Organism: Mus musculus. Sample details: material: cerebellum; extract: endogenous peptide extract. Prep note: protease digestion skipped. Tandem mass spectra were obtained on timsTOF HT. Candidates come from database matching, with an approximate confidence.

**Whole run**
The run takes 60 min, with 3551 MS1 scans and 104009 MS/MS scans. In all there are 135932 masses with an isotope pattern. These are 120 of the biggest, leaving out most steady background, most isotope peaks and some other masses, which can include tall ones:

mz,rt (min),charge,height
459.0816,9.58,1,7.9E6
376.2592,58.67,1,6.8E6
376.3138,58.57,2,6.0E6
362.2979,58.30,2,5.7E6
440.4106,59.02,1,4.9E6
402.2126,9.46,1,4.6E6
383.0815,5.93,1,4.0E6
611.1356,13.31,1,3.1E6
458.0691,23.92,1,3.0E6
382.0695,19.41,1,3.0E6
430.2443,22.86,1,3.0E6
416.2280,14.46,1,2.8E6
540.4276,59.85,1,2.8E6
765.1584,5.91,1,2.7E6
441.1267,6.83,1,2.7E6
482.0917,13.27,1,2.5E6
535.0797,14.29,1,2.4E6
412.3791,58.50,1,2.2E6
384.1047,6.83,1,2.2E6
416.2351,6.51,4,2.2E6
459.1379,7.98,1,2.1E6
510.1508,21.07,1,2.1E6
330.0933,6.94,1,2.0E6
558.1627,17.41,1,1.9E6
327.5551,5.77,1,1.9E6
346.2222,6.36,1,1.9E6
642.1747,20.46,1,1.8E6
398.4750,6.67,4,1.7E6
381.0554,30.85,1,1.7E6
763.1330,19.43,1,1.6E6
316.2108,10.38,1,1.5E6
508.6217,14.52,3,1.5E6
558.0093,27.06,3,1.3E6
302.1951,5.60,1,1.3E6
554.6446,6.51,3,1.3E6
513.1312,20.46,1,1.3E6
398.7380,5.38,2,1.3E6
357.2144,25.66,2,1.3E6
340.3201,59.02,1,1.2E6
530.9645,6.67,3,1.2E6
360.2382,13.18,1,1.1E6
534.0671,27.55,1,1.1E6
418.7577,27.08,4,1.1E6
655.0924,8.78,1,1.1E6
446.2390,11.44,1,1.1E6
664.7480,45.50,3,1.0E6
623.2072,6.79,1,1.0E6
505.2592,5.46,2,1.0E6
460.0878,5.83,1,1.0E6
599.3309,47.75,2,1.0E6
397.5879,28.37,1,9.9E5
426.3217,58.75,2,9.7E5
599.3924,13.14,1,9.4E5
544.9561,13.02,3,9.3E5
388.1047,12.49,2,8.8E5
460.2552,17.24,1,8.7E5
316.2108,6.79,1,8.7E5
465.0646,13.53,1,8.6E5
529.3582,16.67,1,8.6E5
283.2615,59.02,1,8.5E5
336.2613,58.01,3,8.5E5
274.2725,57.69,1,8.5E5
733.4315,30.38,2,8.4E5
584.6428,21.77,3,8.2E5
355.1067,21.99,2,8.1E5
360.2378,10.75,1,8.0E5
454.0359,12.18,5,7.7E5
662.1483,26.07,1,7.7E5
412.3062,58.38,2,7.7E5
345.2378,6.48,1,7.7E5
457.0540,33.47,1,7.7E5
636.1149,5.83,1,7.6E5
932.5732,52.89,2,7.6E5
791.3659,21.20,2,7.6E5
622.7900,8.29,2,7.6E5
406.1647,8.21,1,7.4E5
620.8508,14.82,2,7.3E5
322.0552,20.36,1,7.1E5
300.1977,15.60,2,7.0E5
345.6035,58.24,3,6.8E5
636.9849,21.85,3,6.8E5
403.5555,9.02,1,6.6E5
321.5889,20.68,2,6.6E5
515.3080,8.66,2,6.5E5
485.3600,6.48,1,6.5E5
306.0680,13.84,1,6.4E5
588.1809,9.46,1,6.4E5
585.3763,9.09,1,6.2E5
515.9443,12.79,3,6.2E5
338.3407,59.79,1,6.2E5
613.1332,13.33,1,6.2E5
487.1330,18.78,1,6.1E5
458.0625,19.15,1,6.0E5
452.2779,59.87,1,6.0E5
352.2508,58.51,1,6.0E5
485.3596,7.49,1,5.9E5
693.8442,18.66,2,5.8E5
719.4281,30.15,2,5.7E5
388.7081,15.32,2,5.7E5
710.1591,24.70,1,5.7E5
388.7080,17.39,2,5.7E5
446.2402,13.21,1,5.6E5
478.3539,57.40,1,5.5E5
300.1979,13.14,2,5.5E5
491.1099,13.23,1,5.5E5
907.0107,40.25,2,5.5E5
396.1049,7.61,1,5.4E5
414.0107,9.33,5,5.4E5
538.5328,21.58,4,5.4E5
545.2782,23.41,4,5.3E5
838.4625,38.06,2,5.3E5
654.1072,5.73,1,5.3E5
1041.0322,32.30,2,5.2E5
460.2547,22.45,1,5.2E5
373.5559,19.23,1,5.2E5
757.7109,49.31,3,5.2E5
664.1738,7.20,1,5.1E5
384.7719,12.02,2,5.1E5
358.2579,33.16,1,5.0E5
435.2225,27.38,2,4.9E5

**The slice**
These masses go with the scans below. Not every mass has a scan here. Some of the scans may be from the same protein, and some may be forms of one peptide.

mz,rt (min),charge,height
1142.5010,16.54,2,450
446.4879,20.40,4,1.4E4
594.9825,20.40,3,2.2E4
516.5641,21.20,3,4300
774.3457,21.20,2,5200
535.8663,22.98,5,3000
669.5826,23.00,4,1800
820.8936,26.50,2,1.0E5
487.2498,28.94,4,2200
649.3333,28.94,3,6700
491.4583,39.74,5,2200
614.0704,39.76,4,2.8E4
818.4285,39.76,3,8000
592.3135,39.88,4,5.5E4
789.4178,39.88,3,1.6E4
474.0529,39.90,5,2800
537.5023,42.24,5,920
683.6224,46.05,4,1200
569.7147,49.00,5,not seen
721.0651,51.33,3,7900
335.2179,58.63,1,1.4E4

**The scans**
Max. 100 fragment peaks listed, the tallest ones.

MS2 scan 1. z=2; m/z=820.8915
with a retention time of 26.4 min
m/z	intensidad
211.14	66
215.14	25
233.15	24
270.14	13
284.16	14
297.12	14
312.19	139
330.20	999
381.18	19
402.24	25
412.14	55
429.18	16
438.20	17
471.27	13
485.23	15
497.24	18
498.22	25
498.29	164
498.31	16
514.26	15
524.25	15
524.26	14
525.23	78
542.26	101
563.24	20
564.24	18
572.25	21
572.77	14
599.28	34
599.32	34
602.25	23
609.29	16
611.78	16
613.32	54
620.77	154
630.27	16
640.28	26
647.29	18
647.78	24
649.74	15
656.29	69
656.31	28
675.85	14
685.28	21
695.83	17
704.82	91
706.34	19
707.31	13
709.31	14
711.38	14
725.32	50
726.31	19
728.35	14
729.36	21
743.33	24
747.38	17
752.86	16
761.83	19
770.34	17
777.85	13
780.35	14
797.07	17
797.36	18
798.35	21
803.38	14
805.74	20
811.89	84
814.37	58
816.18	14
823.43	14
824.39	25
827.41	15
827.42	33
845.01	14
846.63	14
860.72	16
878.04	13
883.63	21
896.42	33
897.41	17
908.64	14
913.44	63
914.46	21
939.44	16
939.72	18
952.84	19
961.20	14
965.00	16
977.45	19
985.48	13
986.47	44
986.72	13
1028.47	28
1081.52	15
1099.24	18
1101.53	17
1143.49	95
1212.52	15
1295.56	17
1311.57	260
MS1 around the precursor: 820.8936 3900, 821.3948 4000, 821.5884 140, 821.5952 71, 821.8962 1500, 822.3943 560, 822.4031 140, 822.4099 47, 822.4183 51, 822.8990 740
Match: GAGENLGGSAVDDPAPLT
Match confidence: almost certain
Lower-ranked matches: none in contention
Source protein: Pituitary adenylate cyclase-activating polypeptide (Adcyap1, O70176)
Fragment ions:
211.14: PL internal
215.14: y2-H2O
233.15: y2
297.12: b4-H2O
312.19: y3-H2O
330.20: y3
412.14: b5-NH3
429.18: b5
498.29: y5
514.26: a6
524.25: b6-H2O
525.23: b6-NH3
542.26: b6
599.28: b7
613.32: y6
656.29: b8
725.32: b9-H2O
726.31: b9-NH3
728.35: y7
743.33: b9
811.89: parent-H2O(2+)
814.37: b10
827.41: y8
896.42: b11-NH3
913.44: b11
985.48: y10
1028.47: b12
1081.52: y12-H2O
1143.49: b13
1311.57: b15

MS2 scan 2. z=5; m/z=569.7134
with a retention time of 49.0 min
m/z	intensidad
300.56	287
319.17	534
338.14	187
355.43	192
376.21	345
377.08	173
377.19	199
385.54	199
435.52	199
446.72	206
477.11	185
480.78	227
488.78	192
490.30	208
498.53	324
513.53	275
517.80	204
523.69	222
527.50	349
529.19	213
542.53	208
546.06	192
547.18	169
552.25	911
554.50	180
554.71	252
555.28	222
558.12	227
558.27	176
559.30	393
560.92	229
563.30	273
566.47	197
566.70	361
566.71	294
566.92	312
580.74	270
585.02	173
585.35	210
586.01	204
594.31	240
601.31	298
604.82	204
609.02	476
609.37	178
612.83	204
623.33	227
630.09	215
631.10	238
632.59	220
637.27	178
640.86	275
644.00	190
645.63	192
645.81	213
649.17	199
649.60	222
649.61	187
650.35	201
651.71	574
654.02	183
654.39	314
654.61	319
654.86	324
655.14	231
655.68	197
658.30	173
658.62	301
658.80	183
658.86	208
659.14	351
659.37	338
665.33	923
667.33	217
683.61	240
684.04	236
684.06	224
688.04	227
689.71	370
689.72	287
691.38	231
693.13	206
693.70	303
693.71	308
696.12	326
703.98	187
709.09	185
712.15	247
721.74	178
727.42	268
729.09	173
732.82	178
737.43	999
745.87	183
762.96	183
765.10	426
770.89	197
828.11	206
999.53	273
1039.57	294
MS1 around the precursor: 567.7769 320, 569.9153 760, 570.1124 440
Match: DVAHEILNEAYRKVLDQLSARKYL
Match confidence: more likely than not
Lower-ranked matches: none in contention
Source protein: Pituitary adenylate cyclase-activating polypeptide (Adcyap1, O70176), if the peptide is right
Fragment ions:
446.72: b8(2+)
480.78: y8-H2O(2+)
552.25: b5
585.02: y14(3+)
651.71: y16(3+)
665.33: b6
689.71: y17(3+)
727.42: y18(3+)
737.43: y6
765.10: y19(3+)

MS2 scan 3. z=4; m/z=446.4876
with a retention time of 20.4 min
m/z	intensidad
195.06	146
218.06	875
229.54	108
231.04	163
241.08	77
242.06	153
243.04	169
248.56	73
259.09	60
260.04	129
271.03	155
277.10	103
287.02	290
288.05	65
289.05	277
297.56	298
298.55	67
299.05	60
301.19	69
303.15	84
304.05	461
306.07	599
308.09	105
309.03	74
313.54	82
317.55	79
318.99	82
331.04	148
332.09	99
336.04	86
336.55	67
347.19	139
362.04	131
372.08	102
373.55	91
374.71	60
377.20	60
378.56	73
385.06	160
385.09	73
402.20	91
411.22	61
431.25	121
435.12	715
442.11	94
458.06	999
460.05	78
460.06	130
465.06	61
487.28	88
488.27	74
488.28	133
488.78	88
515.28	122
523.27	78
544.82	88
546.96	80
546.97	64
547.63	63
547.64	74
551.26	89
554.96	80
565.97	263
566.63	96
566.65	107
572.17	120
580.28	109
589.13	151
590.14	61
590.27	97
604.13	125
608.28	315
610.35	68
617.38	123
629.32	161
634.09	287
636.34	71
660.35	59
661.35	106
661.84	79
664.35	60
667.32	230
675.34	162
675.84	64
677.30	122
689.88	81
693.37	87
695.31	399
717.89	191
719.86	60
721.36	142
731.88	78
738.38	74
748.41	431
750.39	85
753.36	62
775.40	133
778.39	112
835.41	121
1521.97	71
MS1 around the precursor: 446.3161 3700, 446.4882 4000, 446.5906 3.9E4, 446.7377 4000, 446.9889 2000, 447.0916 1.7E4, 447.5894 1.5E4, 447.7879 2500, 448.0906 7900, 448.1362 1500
Match: SGYRGSSLNIMRNLSK
Match confidence: almost certain
Lower-ranked matches: none in contention
Source protein: Ketosamine-3-kinase (Fn3krp, Q8K274)
Fragment ions:
374.71: y6(2+)
431.25: y7(2+)
488.27: y8(2+)
488.78: y8(2+)+i
544.82: y9(2+)
546.96: y14(3+)
565.97: y15(3+)
580.28: a6
590.27: b6-H2O
608.28: b6
617.38: y5
660.35: y12(2+)
661.84: b12(2+)
667.32: a7
677.30: b7-H2O
695.31: b7
748.41: y6
775.40: b14(2+)

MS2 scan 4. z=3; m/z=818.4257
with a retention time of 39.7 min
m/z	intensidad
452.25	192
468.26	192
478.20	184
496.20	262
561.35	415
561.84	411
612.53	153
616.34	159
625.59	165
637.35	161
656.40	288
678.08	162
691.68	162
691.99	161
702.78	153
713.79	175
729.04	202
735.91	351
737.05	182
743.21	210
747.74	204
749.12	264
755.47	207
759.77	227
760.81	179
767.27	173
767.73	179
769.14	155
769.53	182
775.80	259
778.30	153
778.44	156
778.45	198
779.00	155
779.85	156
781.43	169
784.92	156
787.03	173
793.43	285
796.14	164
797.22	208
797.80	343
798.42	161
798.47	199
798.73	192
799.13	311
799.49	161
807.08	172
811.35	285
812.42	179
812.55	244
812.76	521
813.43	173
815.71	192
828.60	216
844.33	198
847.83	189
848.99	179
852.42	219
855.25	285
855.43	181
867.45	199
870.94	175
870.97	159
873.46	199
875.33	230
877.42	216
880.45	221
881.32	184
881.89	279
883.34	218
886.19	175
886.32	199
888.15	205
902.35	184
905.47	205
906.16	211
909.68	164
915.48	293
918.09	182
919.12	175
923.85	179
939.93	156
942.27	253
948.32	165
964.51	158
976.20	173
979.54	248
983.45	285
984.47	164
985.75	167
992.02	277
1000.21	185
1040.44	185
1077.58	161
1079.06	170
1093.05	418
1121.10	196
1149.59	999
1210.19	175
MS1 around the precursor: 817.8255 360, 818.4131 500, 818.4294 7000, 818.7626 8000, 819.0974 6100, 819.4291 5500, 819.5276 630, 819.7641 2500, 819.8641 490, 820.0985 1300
Match: SGTSYKDLMPHDLARAALSGLLH
Match confidence: highly likely
Lower-ranked matches: none in contention
Source protein: Trifunctional enzyme subunit beta, mitochondrial (Hadhb, Q99JY0)
Fragment ions:
478.20: b5-H2O
496.20: b5
561.35: y11(2+)
735.91: y14(2+)
812.42: parent-H2O(3+)
812.76: parent-NH3(3+)
852.42: b8
915.48: y17(2+)
979.54: y18(2+)
983.45: b9
1093.05: b21(2+)
1149.59: b22(2+)

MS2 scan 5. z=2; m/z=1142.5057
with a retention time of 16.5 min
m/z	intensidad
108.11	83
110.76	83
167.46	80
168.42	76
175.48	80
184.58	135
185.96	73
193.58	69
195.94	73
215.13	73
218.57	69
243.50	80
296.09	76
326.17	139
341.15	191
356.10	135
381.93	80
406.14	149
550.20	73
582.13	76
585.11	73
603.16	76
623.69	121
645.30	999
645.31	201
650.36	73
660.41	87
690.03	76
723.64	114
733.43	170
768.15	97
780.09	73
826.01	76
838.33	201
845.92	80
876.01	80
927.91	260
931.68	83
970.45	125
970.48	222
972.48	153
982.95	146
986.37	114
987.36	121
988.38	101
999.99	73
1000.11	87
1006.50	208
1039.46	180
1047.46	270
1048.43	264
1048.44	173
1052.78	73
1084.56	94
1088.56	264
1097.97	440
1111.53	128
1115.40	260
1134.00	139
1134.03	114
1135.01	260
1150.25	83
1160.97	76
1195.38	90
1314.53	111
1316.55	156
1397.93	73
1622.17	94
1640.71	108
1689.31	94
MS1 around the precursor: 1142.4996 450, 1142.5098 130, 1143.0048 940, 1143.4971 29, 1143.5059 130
Match: PQDEEEEEEAKPVEPVEETA
Match confidence: highly likely
Lower-ranked matches: none in contention
Source protein: Mitochondrial intermembrane space import and assembly protein 40 (Chchd4, Q8VEA4)
Fragment ions:
326.17: PVE internal
341.15: b3
645.31: y6
970.48: y9
982.95: b17(2+)
986.37: b8
1047.46: b18(2+)
1097.97: b19(2+)
1115.40: b9
1134.00: parent-NH3(2+)
1314.53: b11

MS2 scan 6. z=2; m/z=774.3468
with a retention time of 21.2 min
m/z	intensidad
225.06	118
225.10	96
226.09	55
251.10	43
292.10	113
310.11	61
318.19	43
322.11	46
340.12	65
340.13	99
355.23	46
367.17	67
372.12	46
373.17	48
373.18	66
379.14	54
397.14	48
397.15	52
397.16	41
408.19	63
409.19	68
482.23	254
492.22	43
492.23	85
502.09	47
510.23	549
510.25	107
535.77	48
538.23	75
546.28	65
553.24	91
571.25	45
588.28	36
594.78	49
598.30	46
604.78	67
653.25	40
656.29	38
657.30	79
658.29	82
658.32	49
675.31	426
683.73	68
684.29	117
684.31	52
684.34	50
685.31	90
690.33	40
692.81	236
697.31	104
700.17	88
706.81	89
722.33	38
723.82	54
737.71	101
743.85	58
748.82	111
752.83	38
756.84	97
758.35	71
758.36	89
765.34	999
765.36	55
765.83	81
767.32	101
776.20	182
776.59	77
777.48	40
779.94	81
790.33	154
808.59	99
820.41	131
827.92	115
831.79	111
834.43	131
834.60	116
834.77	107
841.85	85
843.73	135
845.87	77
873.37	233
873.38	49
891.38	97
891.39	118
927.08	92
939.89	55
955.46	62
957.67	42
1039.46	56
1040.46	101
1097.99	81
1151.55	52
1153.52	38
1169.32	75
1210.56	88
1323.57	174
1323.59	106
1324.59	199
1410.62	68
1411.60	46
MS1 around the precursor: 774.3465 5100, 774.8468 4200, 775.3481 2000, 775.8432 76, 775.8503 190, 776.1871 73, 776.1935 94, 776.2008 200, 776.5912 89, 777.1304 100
Match: HSDGIFTDSYSRY
Match confidence: almost certain
Lower-ranked matches: none in contention
Source protein: Pituitary adenylate cyclase-activating polypeptide (Adcyap1, O70176)
Fragment ions:
225.10: b2
322.11: b3-H2O
340.13: b3
373.17: SDGI internal
379.14: b4-H2O
397.15: b4
408.19: y3-NH3
492.22: b5-H2O
510.23: b5
553.24: b10-H2O(2+)
571.25: y4-NH3
588.28: y4
604.78: y10(2+)
657.30: b6
658.29: y5-NH3
675.31: y5
758.35: b7
765.34: parent-H2O(2+)
765.83: parent-NH3(2+)
790.33: y6
873.37: b8
891.38: y7
1151.55: y9
1323.59: y11
1410.62: y12

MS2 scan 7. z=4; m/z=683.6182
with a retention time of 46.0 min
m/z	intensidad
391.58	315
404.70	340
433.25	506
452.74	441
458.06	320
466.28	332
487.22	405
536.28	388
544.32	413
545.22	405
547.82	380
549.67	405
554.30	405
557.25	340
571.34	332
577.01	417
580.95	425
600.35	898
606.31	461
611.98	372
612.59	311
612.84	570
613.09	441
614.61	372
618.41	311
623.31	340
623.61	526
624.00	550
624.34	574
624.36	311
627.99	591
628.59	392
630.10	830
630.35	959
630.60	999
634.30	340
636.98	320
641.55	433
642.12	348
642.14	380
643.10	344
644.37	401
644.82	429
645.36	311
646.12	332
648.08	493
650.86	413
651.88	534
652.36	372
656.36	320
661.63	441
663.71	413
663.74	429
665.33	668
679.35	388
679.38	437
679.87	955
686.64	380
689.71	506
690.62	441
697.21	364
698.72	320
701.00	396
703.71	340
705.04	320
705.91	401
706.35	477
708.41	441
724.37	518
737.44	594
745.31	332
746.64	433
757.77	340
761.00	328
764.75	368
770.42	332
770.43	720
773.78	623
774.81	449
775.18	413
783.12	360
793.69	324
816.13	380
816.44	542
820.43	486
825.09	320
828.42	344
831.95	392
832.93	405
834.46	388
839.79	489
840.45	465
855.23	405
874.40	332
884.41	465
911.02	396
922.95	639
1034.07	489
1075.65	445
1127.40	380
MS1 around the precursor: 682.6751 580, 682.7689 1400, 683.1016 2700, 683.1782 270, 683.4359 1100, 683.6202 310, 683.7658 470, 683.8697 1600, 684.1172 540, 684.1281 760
Match: DVAHEILNEAYRKVLDQLSARKY
Match confidence: highly likely
Lower-ranked matches: none in contention
Source protein: Pituitary adenylate cyclase-activating polypeptide (Adcyap1, O70176)
Fragment ions:
433.25: y7(2+)
466.28: y3
624.34: y5
630.10: y21(4+)
630.35: y21(4+)+i
630.60: y21(4+)+2i
651.88: y11-H2O(2+)
665.33: b6
679.35: parent-NH3(4+)
689.71: y17(3+)
706.35: b12(2+)
737.44: y6
770.43: y19(3+)
839.79: y21(3+)
1034.07: y17(2+)

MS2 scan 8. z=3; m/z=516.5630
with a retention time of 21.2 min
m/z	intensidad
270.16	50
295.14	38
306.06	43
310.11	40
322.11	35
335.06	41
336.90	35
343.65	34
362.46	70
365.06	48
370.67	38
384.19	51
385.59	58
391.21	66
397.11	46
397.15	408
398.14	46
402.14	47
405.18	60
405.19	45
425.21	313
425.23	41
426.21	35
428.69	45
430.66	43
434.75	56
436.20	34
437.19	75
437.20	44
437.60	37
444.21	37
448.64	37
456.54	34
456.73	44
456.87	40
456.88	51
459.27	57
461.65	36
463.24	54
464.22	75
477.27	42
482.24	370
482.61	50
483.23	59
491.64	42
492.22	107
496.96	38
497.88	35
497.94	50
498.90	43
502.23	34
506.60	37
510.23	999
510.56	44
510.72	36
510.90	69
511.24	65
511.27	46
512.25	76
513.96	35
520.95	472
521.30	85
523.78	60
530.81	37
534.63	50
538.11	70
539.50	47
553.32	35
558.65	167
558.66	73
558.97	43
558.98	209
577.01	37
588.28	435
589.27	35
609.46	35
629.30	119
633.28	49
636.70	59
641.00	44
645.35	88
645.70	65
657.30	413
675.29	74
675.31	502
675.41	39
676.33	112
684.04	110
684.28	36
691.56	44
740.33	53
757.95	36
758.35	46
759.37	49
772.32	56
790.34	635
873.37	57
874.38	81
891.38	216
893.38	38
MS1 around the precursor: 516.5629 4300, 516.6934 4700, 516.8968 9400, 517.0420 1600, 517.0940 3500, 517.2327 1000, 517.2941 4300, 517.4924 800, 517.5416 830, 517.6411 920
Same neutral mass as scan 6, in a different charge state and at about the same time. Shared peaks include scan 6's b5, b6, b7, b8, y4, y5, y6 and y7.
Match: HSDGIFTDSYSRY
Match confidence: almost certain
Lower-ranked matches: none in contention
Source protein: Pituitary adenylate cyclase-activating polypeptide (Adcyap1, O70176)
Fragment ions:
322.11: b3-H2O
370.67: b7-H2O(2+)
397.15: b4
425.21: y3
437.19: b8(2+)
482.24: a5
492.22: b5-H2O
510.23: b5
510.56: parent-H2O(3+)
510.72: y8-H2O(2+)
510.90: parent-H2O(3+)+i
588.28: y4
629.30: a6
657.30: b6
675.29: b12-NH3(2+)
675.31: y5
740.33: b7-H2O
758.35: b7
772.32: y6-H2O
790.34: y6
873.37: b8
891.38: y7

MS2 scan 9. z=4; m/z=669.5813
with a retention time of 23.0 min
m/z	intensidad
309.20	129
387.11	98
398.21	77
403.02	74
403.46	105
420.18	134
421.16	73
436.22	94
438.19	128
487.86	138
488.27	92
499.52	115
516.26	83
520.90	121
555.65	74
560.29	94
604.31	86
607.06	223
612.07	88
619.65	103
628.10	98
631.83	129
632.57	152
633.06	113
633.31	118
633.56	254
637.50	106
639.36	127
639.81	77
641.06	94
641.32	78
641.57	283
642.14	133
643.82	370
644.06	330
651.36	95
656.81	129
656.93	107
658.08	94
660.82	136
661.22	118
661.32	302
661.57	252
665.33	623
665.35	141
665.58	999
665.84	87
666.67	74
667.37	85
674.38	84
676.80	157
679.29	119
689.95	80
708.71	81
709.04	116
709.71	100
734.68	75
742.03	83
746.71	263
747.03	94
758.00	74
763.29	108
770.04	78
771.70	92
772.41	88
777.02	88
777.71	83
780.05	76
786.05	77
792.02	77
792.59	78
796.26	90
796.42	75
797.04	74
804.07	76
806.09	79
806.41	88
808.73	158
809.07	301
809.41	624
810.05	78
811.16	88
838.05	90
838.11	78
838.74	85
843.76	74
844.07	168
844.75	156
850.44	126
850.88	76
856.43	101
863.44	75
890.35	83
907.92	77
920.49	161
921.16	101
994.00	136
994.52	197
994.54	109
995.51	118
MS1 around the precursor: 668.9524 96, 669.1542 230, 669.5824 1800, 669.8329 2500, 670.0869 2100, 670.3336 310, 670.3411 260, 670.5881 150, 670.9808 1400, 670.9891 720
Match: NHWNHFGSGYRGSSLNIMRNLSK
Match confidence: highly likely
Lower-ranked matches: none in contention
Source protein: Ketosamine-3-kinase (Fn3krp, Q8K274)
Fragment ions:
309.20: y5(2+)
420.18: b3-H2O
421.16: b3-NH3
438.19: b3
488.27: y8(2+)
560.29: y20(4+)
651.36: y12-H2O(2+)
665.33: parent-NH3(4+)
665.58: parent-NH3(4+)+i
708.71: y19(3+)
709.04: y19(3+)+i
746.71: y20(3+)
777.02: b20(3+)
808.73: y21(3+)
809.07: y21(3+)+i
809.41: y21(3+)+2i
850.88: b15(2+)
907.92: b16(2+)
920.49: y17(2+)
994.00: y18(2+)

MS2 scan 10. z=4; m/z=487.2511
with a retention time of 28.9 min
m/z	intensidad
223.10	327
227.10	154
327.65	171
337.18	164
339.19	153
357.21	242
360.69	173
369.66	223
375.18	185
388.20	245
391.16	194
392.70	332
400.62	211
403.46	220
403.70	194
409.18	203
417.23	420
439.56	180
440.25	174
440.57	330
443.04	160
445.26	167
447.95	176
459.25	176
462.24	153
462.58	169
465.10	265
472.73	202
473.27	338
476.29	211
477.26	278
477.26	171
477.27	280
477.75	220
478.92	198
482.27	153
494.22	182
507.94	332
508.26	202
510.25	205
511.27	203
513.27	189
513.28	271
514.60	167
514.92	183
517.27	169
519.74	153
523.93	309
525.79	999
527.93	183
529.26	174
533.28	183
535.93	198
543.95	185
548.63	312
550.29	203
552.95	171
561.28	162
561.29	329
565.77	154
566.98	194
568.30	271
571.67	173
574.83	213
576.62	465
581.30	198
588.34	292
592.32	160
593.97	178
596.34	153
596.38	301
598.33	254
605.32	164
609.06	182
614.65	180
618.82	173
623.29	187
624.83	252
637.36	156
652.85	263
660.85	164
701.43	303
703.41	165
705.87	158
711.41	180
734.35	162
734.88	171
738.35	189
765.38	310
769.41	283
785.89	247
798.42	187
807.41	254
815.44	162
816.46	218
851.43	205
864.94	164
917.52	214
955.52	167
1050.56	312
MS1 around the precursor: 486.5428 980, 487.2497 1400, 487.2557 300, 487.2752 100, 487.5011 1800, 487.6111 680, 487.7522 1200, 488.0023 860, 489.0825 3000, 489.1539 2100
Match: GTSYKDLMPHDLARAALS
Match confidence: almost certain
Lower-ranked matches: none in contention
Source protein: Trifunctional enzyme subunit beta, mitochondrial (Hadhb, Q99JY0)
Fragment ions:
357.21: KDL internal
391.16: b4-H2O
477.26: y9(2+)
494.22: SYKD internal
513.28: y14(3+)
517.27: y10-NH3(2+)
525.79: y10(2+)
529.26: b14(3+)
552.95: b15(3+)
565.77: b10(2+)
576.62: b16(3+)
588.34: y6
623.29: b11(2+)
701.43: y7
765.38: b7
769.41: y14(2+)
816.46: y8
1050.56: y10

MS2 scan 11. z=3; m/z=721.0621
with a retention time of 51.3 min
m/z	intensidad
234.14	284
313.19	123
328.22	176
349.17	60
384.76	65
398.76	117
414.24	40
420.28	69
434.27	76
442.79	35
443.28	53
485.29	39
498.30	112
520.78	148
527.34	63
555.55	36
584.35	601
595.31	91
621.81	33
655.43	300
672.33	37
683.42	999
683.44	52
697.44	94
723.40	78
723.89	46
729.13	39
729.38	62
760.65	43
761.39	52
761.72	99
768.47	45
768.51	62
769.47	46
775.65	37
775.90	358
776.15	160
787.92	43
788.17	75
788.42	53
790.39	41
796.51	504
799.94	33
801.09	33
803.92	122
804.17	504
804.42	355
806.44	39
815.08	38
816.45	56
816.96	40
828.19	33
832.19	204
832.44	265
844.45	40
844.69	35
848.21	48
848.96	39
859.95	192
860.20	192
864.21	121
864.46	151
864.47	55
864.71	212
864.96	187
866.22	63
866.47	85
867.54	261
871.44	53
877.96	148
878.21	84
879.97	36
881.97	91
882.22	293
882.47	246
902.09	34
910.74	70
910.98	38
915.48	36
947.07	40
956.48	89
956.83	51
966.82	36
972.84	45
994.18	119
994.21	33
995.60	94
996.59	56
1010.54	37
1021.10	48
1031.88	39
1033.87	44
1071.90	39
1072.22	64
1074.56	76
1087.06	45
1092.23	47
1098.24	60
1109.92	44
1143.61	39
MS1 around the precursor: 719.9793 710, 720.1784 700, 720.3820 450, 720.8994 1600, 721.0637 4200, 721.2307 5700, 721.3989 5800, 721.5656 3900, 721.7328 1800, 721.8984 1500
Match: PRSTKLIAEDNEGGLFTVTL
Match confidence: highly likely
Lower-ranked matches: none in contention
Source protein: V-type proton ATPase subunit C 2 (Atp6v1c2, Q99L60)
Fragment ions:
398.76: b7(2+)
434.27: b8(2+)
655.43: a6
683.42: b6
768.51: a7
796.51: b7
864.96: b16(2+)
867.54: b8
910.98: y17(2+)
915.48: b17(2+)
956.48: b18-NH3(2+)
996.59: b9

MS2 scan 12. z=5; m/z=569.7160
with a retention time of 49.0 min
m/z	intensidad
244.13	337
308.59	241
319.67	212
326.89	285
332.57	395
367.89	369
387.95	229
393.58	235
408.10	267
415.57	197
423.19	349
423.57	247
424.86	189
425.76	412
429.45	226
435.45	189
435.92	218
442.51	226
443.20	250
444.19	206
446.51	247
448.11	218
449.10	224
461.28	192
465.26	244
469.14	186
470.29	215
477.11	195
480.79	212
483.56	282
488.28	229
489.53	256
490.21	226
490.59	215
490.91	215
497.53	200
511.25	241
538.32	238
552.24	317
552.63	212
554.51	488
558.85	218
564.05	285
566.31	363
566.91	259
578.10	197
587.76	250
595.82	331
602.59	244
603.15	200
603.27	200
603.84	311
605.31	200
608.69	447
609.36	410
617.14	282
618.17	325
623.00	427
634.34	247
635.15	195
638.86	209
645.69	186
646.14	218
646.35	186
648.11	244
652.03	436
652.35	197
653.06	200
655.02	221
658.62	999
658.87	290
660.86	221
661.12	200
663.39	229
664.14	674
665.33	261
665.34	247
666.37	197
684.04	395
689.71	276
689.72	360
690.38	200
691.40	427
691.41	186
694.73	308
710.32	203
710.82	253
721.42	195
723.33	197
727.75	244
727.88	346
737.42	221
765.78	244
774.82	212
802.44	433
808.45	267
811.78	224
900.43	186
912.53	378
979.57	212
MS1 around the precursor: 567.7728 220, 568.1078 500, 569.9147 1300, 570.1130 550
Match: DVAHEILNEAYRKVLDQLSARKYL
Match confidence: highly likely
Lower-ranked matches: none in contention
Source protein: Pituitary adenylate cyclase-activating polypeptide (Adcyap1, O70176)
Fragment ions:
423.19: b4
425.76: y7(2+)
435.92: y11(3+)
480.79: y8-H2O(2+)
511.25: b9(2+)
552.24: b5
566.31: parent-NH3(5+)
603.84: y10(2+)
608.69: y15(3+)
623.00: b16(3+)
665.33: b6
689.72: y17(3+)
737.42: y6
912.53: y15(2+)

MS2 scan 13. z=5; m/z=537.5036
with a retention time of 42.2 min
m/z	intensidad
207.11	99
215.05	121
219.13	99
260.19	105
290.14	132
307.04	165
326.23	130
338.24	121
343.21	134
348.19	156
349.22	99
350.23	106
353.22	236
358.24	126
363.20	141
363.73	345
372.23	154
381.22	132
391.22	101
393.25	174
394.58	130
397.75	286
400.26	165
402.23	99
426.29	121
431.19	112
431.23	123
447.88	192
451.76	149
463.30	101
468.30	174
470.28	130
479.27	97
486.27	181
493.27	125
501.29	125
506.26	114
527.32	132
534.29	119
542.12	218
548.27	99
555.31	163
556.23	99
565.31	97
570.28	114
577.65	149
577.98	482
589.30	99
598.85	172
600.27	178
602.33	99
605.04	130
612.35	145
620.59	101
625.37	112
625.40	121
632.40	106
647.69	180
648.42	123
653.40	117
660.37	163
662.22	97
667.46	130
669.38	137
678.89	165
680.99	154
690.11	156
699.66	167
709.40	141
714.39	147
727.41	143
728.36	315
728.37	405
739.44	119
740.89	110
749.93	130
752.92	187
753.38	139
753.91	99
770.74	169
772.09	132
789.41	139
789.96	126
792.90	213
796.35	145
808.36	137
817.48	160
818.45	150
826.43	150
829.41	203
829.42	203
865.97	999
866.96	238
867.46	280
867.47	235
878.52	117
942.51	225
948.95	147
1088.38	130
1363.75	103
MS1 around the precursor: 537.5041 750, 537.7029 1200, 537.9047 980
Match: EKIMKLPLPESLKAYLTYFRDK
Match confidence: highly likely
Lower-ranked matches: none in contention
Source protein: Protein-L-isoaspartate O-methyltransferase domain-containing protein 1 (Pcmtd1, P59913)
Fragment ions:
353.22: b3-H2O
372.23: b6(2+)
468.30: b8-H2O(2+)
470.28: MKLP internal
548.27: y4-NH3
555.31: PESLK internal
565.31: y4
577.65: y14(3+)
612.35: b5-H2O
647.69: y16(3+)
709.40: y11(2+)
728.37: y5
752.92: y12(2+)
789.96: b14(2+)
829.42: y6
865.97: y14(2+)
942.51: y7

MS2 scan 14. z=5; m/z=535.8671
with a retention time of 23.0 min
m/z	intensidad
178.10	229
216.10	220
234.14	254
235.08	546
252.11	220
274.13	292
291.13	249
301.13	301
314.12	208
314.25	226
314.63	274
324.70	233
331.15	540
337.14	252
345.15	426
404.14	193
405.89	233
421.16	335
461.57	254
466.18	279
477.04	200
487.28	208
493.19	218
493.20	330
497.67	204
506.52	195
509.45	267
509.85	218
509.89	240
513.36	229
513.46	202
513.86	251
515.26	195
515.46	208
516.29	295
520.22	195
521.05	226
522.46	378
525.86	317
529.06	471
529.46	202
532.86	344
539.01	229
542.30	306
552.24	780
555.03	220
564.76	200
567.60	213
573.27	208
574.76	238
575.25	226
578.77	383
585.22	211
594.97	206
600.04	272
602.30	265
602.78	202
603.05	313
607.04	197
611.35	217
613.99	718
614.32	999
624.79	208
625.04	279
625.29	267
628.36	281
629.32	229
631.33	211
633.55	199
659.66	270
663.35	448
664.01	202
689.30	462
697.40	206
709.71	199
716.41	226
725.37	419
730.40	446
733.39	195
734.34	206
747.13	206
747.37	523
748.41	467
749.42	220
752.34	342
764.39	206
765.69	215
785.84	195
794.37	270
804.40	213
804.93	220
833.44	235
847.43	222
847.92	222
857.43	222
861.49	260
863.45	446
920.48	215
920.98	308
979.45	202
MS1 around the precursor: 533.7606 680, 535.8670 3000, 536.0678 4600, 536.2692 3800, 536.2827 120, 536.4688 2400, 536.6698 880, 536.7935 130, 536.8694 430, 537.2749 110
Match: NHWNHFGSGYRGSSLNIMRNLSK
Match confidence: highly likely
Lower-ranked matches: none in contention
Source protein: Ketosamine-3-kinase (Fn3krp, Q8K274)
Fragment ions:
234.14: y2
235.08: b2-NH3
252.11: b2
345.15: b5(2+)
421.16: b3-NH3
552.24: b4
567.60: b15(3+)
575.25: HWNH internal
594.97: y16(3+)
613.99: y17(3+)
614.32: y17(3+)+i
689.30: b5
730.40: y6-H2O
748.41: y6
785.84: b14-NH3(2+)
861.49: y7
920.48: y17(2+)
920.98: y17(2+)+i

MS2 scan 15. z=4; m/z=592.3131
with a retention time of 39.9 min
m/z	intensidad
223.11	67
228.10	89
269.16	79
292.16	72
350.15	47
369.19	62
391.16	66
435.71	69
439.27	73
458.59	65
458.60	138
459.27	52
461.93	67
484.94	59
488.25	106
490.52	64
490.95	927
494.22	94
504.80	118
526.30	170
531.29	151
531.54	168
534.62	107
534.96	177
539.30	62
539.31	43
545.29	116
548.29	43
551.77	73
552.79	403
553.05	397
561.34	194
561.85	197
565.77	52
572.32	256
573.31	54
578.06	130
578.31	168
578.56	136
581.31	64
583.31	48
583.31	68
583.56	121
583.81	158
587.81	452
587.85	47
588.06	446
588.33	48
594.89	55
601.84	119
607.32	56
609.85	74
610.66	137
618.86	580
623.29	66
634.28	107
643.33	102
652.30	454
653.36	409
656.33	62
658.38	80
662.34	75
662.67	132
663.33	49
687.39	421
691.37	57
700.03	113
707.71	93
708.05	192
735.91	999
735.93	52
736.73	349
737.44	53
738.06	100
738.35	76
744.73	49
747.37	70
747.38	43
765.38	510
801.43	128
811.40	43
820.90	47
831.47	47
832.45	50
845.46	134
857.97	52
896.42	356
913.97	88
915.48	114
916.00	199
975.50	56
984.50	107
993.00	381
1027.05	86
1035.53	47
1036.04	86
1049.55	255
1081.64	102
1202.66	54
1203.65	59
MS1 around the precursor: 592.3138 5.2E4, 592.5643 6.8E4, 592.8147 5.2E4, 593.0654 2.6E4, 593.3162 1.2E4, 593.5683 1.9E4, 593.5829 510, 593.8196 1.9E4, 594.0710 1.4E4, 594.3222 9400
Compared with scan 4, this peptide measures about 87.03 Da lighter. The peaks in common include scan 4's y11(2+), y14(2+) and y17(2+). Shifted by that mass, divided by the ion's charge: that scan's b8 to 765.38 (b7 here), b9 to 896.42 (b8 here), b21(2+) to 1049.55 (b20(2+) here).
Match: GTSYKDLMPHDLARAALSGLLH
Match confidence: almost certain
Lower-ranked matches: none in contention
Source protein: Trifunctional enzyme subunit beta, mitochondrial (Hadhb, Q99JY0)
Fragment ions:
228.10: b3-H2O
269.16: y2
350.15: PHD internal
391.16: b4-H2O
439.27: y4
458.60: y13(3+)
488.25: KDLM internal
490.95: y14(3+)
494.22: SYKD internal
504.80: y10(2+)
526.30: y5
534.62: y15(3+)
534.96: y15(3+)+i
552.79: y20(4+)
553.05: y20(4+)+i
561.34: y11(2+)
561.85: y11(2+)+i
565.77: b10(2+)
572.32: y16(3+)
578.06: y21(4+)
578.31: y21(4+)+i
578.56: y21(4+)+2i
587.81: parent-H2O(4+)
588.06: parent-NH3(4+)
609.85: y12-H2O(2+)
610.66: y17(3+)
618.86: y12(2+)
623.29: b11(2+)
634.28: b6-H2O
643.33: b18(3+)
652.30: b6
653.36: y18(3+)
662.34: b19(3+)
662.67: b19(3+)+i
687.39: y13(2+)
700.03: b20(3+)
707.71: y19(3+)
708.05: y19(3+)+i
735.91: y14(2+)
736.73: y20(3+)
747.37: b7-H2O
765.38: b7
801.43: y15(2+)
857.97: y16(2+)
896.42: b8
915.48: y17(2+)
984.50: b19-NH3(2+)
993.00: b19(2+)
1049.55: b20(2+)

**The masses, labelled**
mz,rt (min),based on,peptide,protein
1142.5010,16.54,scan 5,PQDEEEEEEAKPVEPVEETA,Chchd4
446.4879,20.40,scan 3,SGYRGSSLNIMRNLSK,Fn3krp
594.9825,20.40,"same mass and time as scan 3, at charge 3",SGYRGSSLNIMRNLSK,Fn3krp
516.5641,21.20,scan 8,HSDGIFTDSYSRY,Adcyap1
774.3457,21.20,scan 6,HSDGIFTDSYSRY,Adcyap1
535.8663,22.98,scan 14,NHWNHFGSGYRGSSLNIMRNLSK,Fn3krp
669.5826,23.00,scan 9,NHWNHFGSGYRGSSLNIMRNLSK,Fn3krp
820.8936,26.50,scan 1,GAGENLGGSAVDDPAPLT,Adcyap1
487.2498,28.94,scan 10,GTSYKDLMPHDLARAALS,Hadhb
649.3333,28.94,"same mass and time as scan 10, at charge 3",GTSYKDLMPHDLARAALS,Hadhb
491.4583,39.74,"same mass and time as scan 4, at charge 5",SGTSYKDLMPHDLARAALSGLLH,Hadhb
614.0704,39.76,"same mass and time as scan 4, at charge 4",SGTSYKDLMPHDLARAALSGLLH,Hadhb
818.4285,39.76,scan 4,SGTSYKDLMPHDLARAALSGLLH,Hadhb
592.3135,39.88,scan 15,GTSYKDLMPHDLARAALSGLLH,Hadhb
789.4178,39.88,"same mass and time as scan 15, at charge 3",GTSYKDLMPHDLARAALSGLLH,Hadhb
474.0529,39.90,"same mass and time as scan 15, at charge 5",GTSYKDLMPHDLARAALSGLLH,Hadhb
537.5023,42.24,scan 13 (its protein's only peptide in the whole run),EKIMKLPLPESLKAYLTYFRDK,Pcmtd1 (rests on one peptide)
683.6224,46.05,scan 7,DVAHEILNEAYRKVLDQLSARKY,Adcyap1
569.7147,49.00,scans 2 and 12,DVAHEILNEAYRKVLDQLSARKYL,Adcyap1
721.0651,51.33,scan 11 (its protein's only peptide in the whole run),PRSTKLIAEDNEGGLFTVTL,Atp6v1c2 (rests on one peptide)
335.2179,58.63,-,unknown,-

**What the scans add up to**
- Scans 1, 6, 7, 8 and 12: 4 peptides of Pituitary adenylate cyclase-activating polypeptide (Adcyap1, O70176). These scans cover residues 81-104, 111-128 and 131-143 of its 175 residues. Scan 2 may belong here too.
- Scans 3, 9 and 14: 2 peptides of Ketosamine-3-kinase (Fn3krp, Q8K274). These scans cover residues 287-309 of its 309 residues.
- Scans 4, 10 and 15: 3 peptides of Trifunctional enzyme subunit beta, mitochondrial (Hadhb, Q99JY0). These scans cover residues 68-90 of its 475 residues.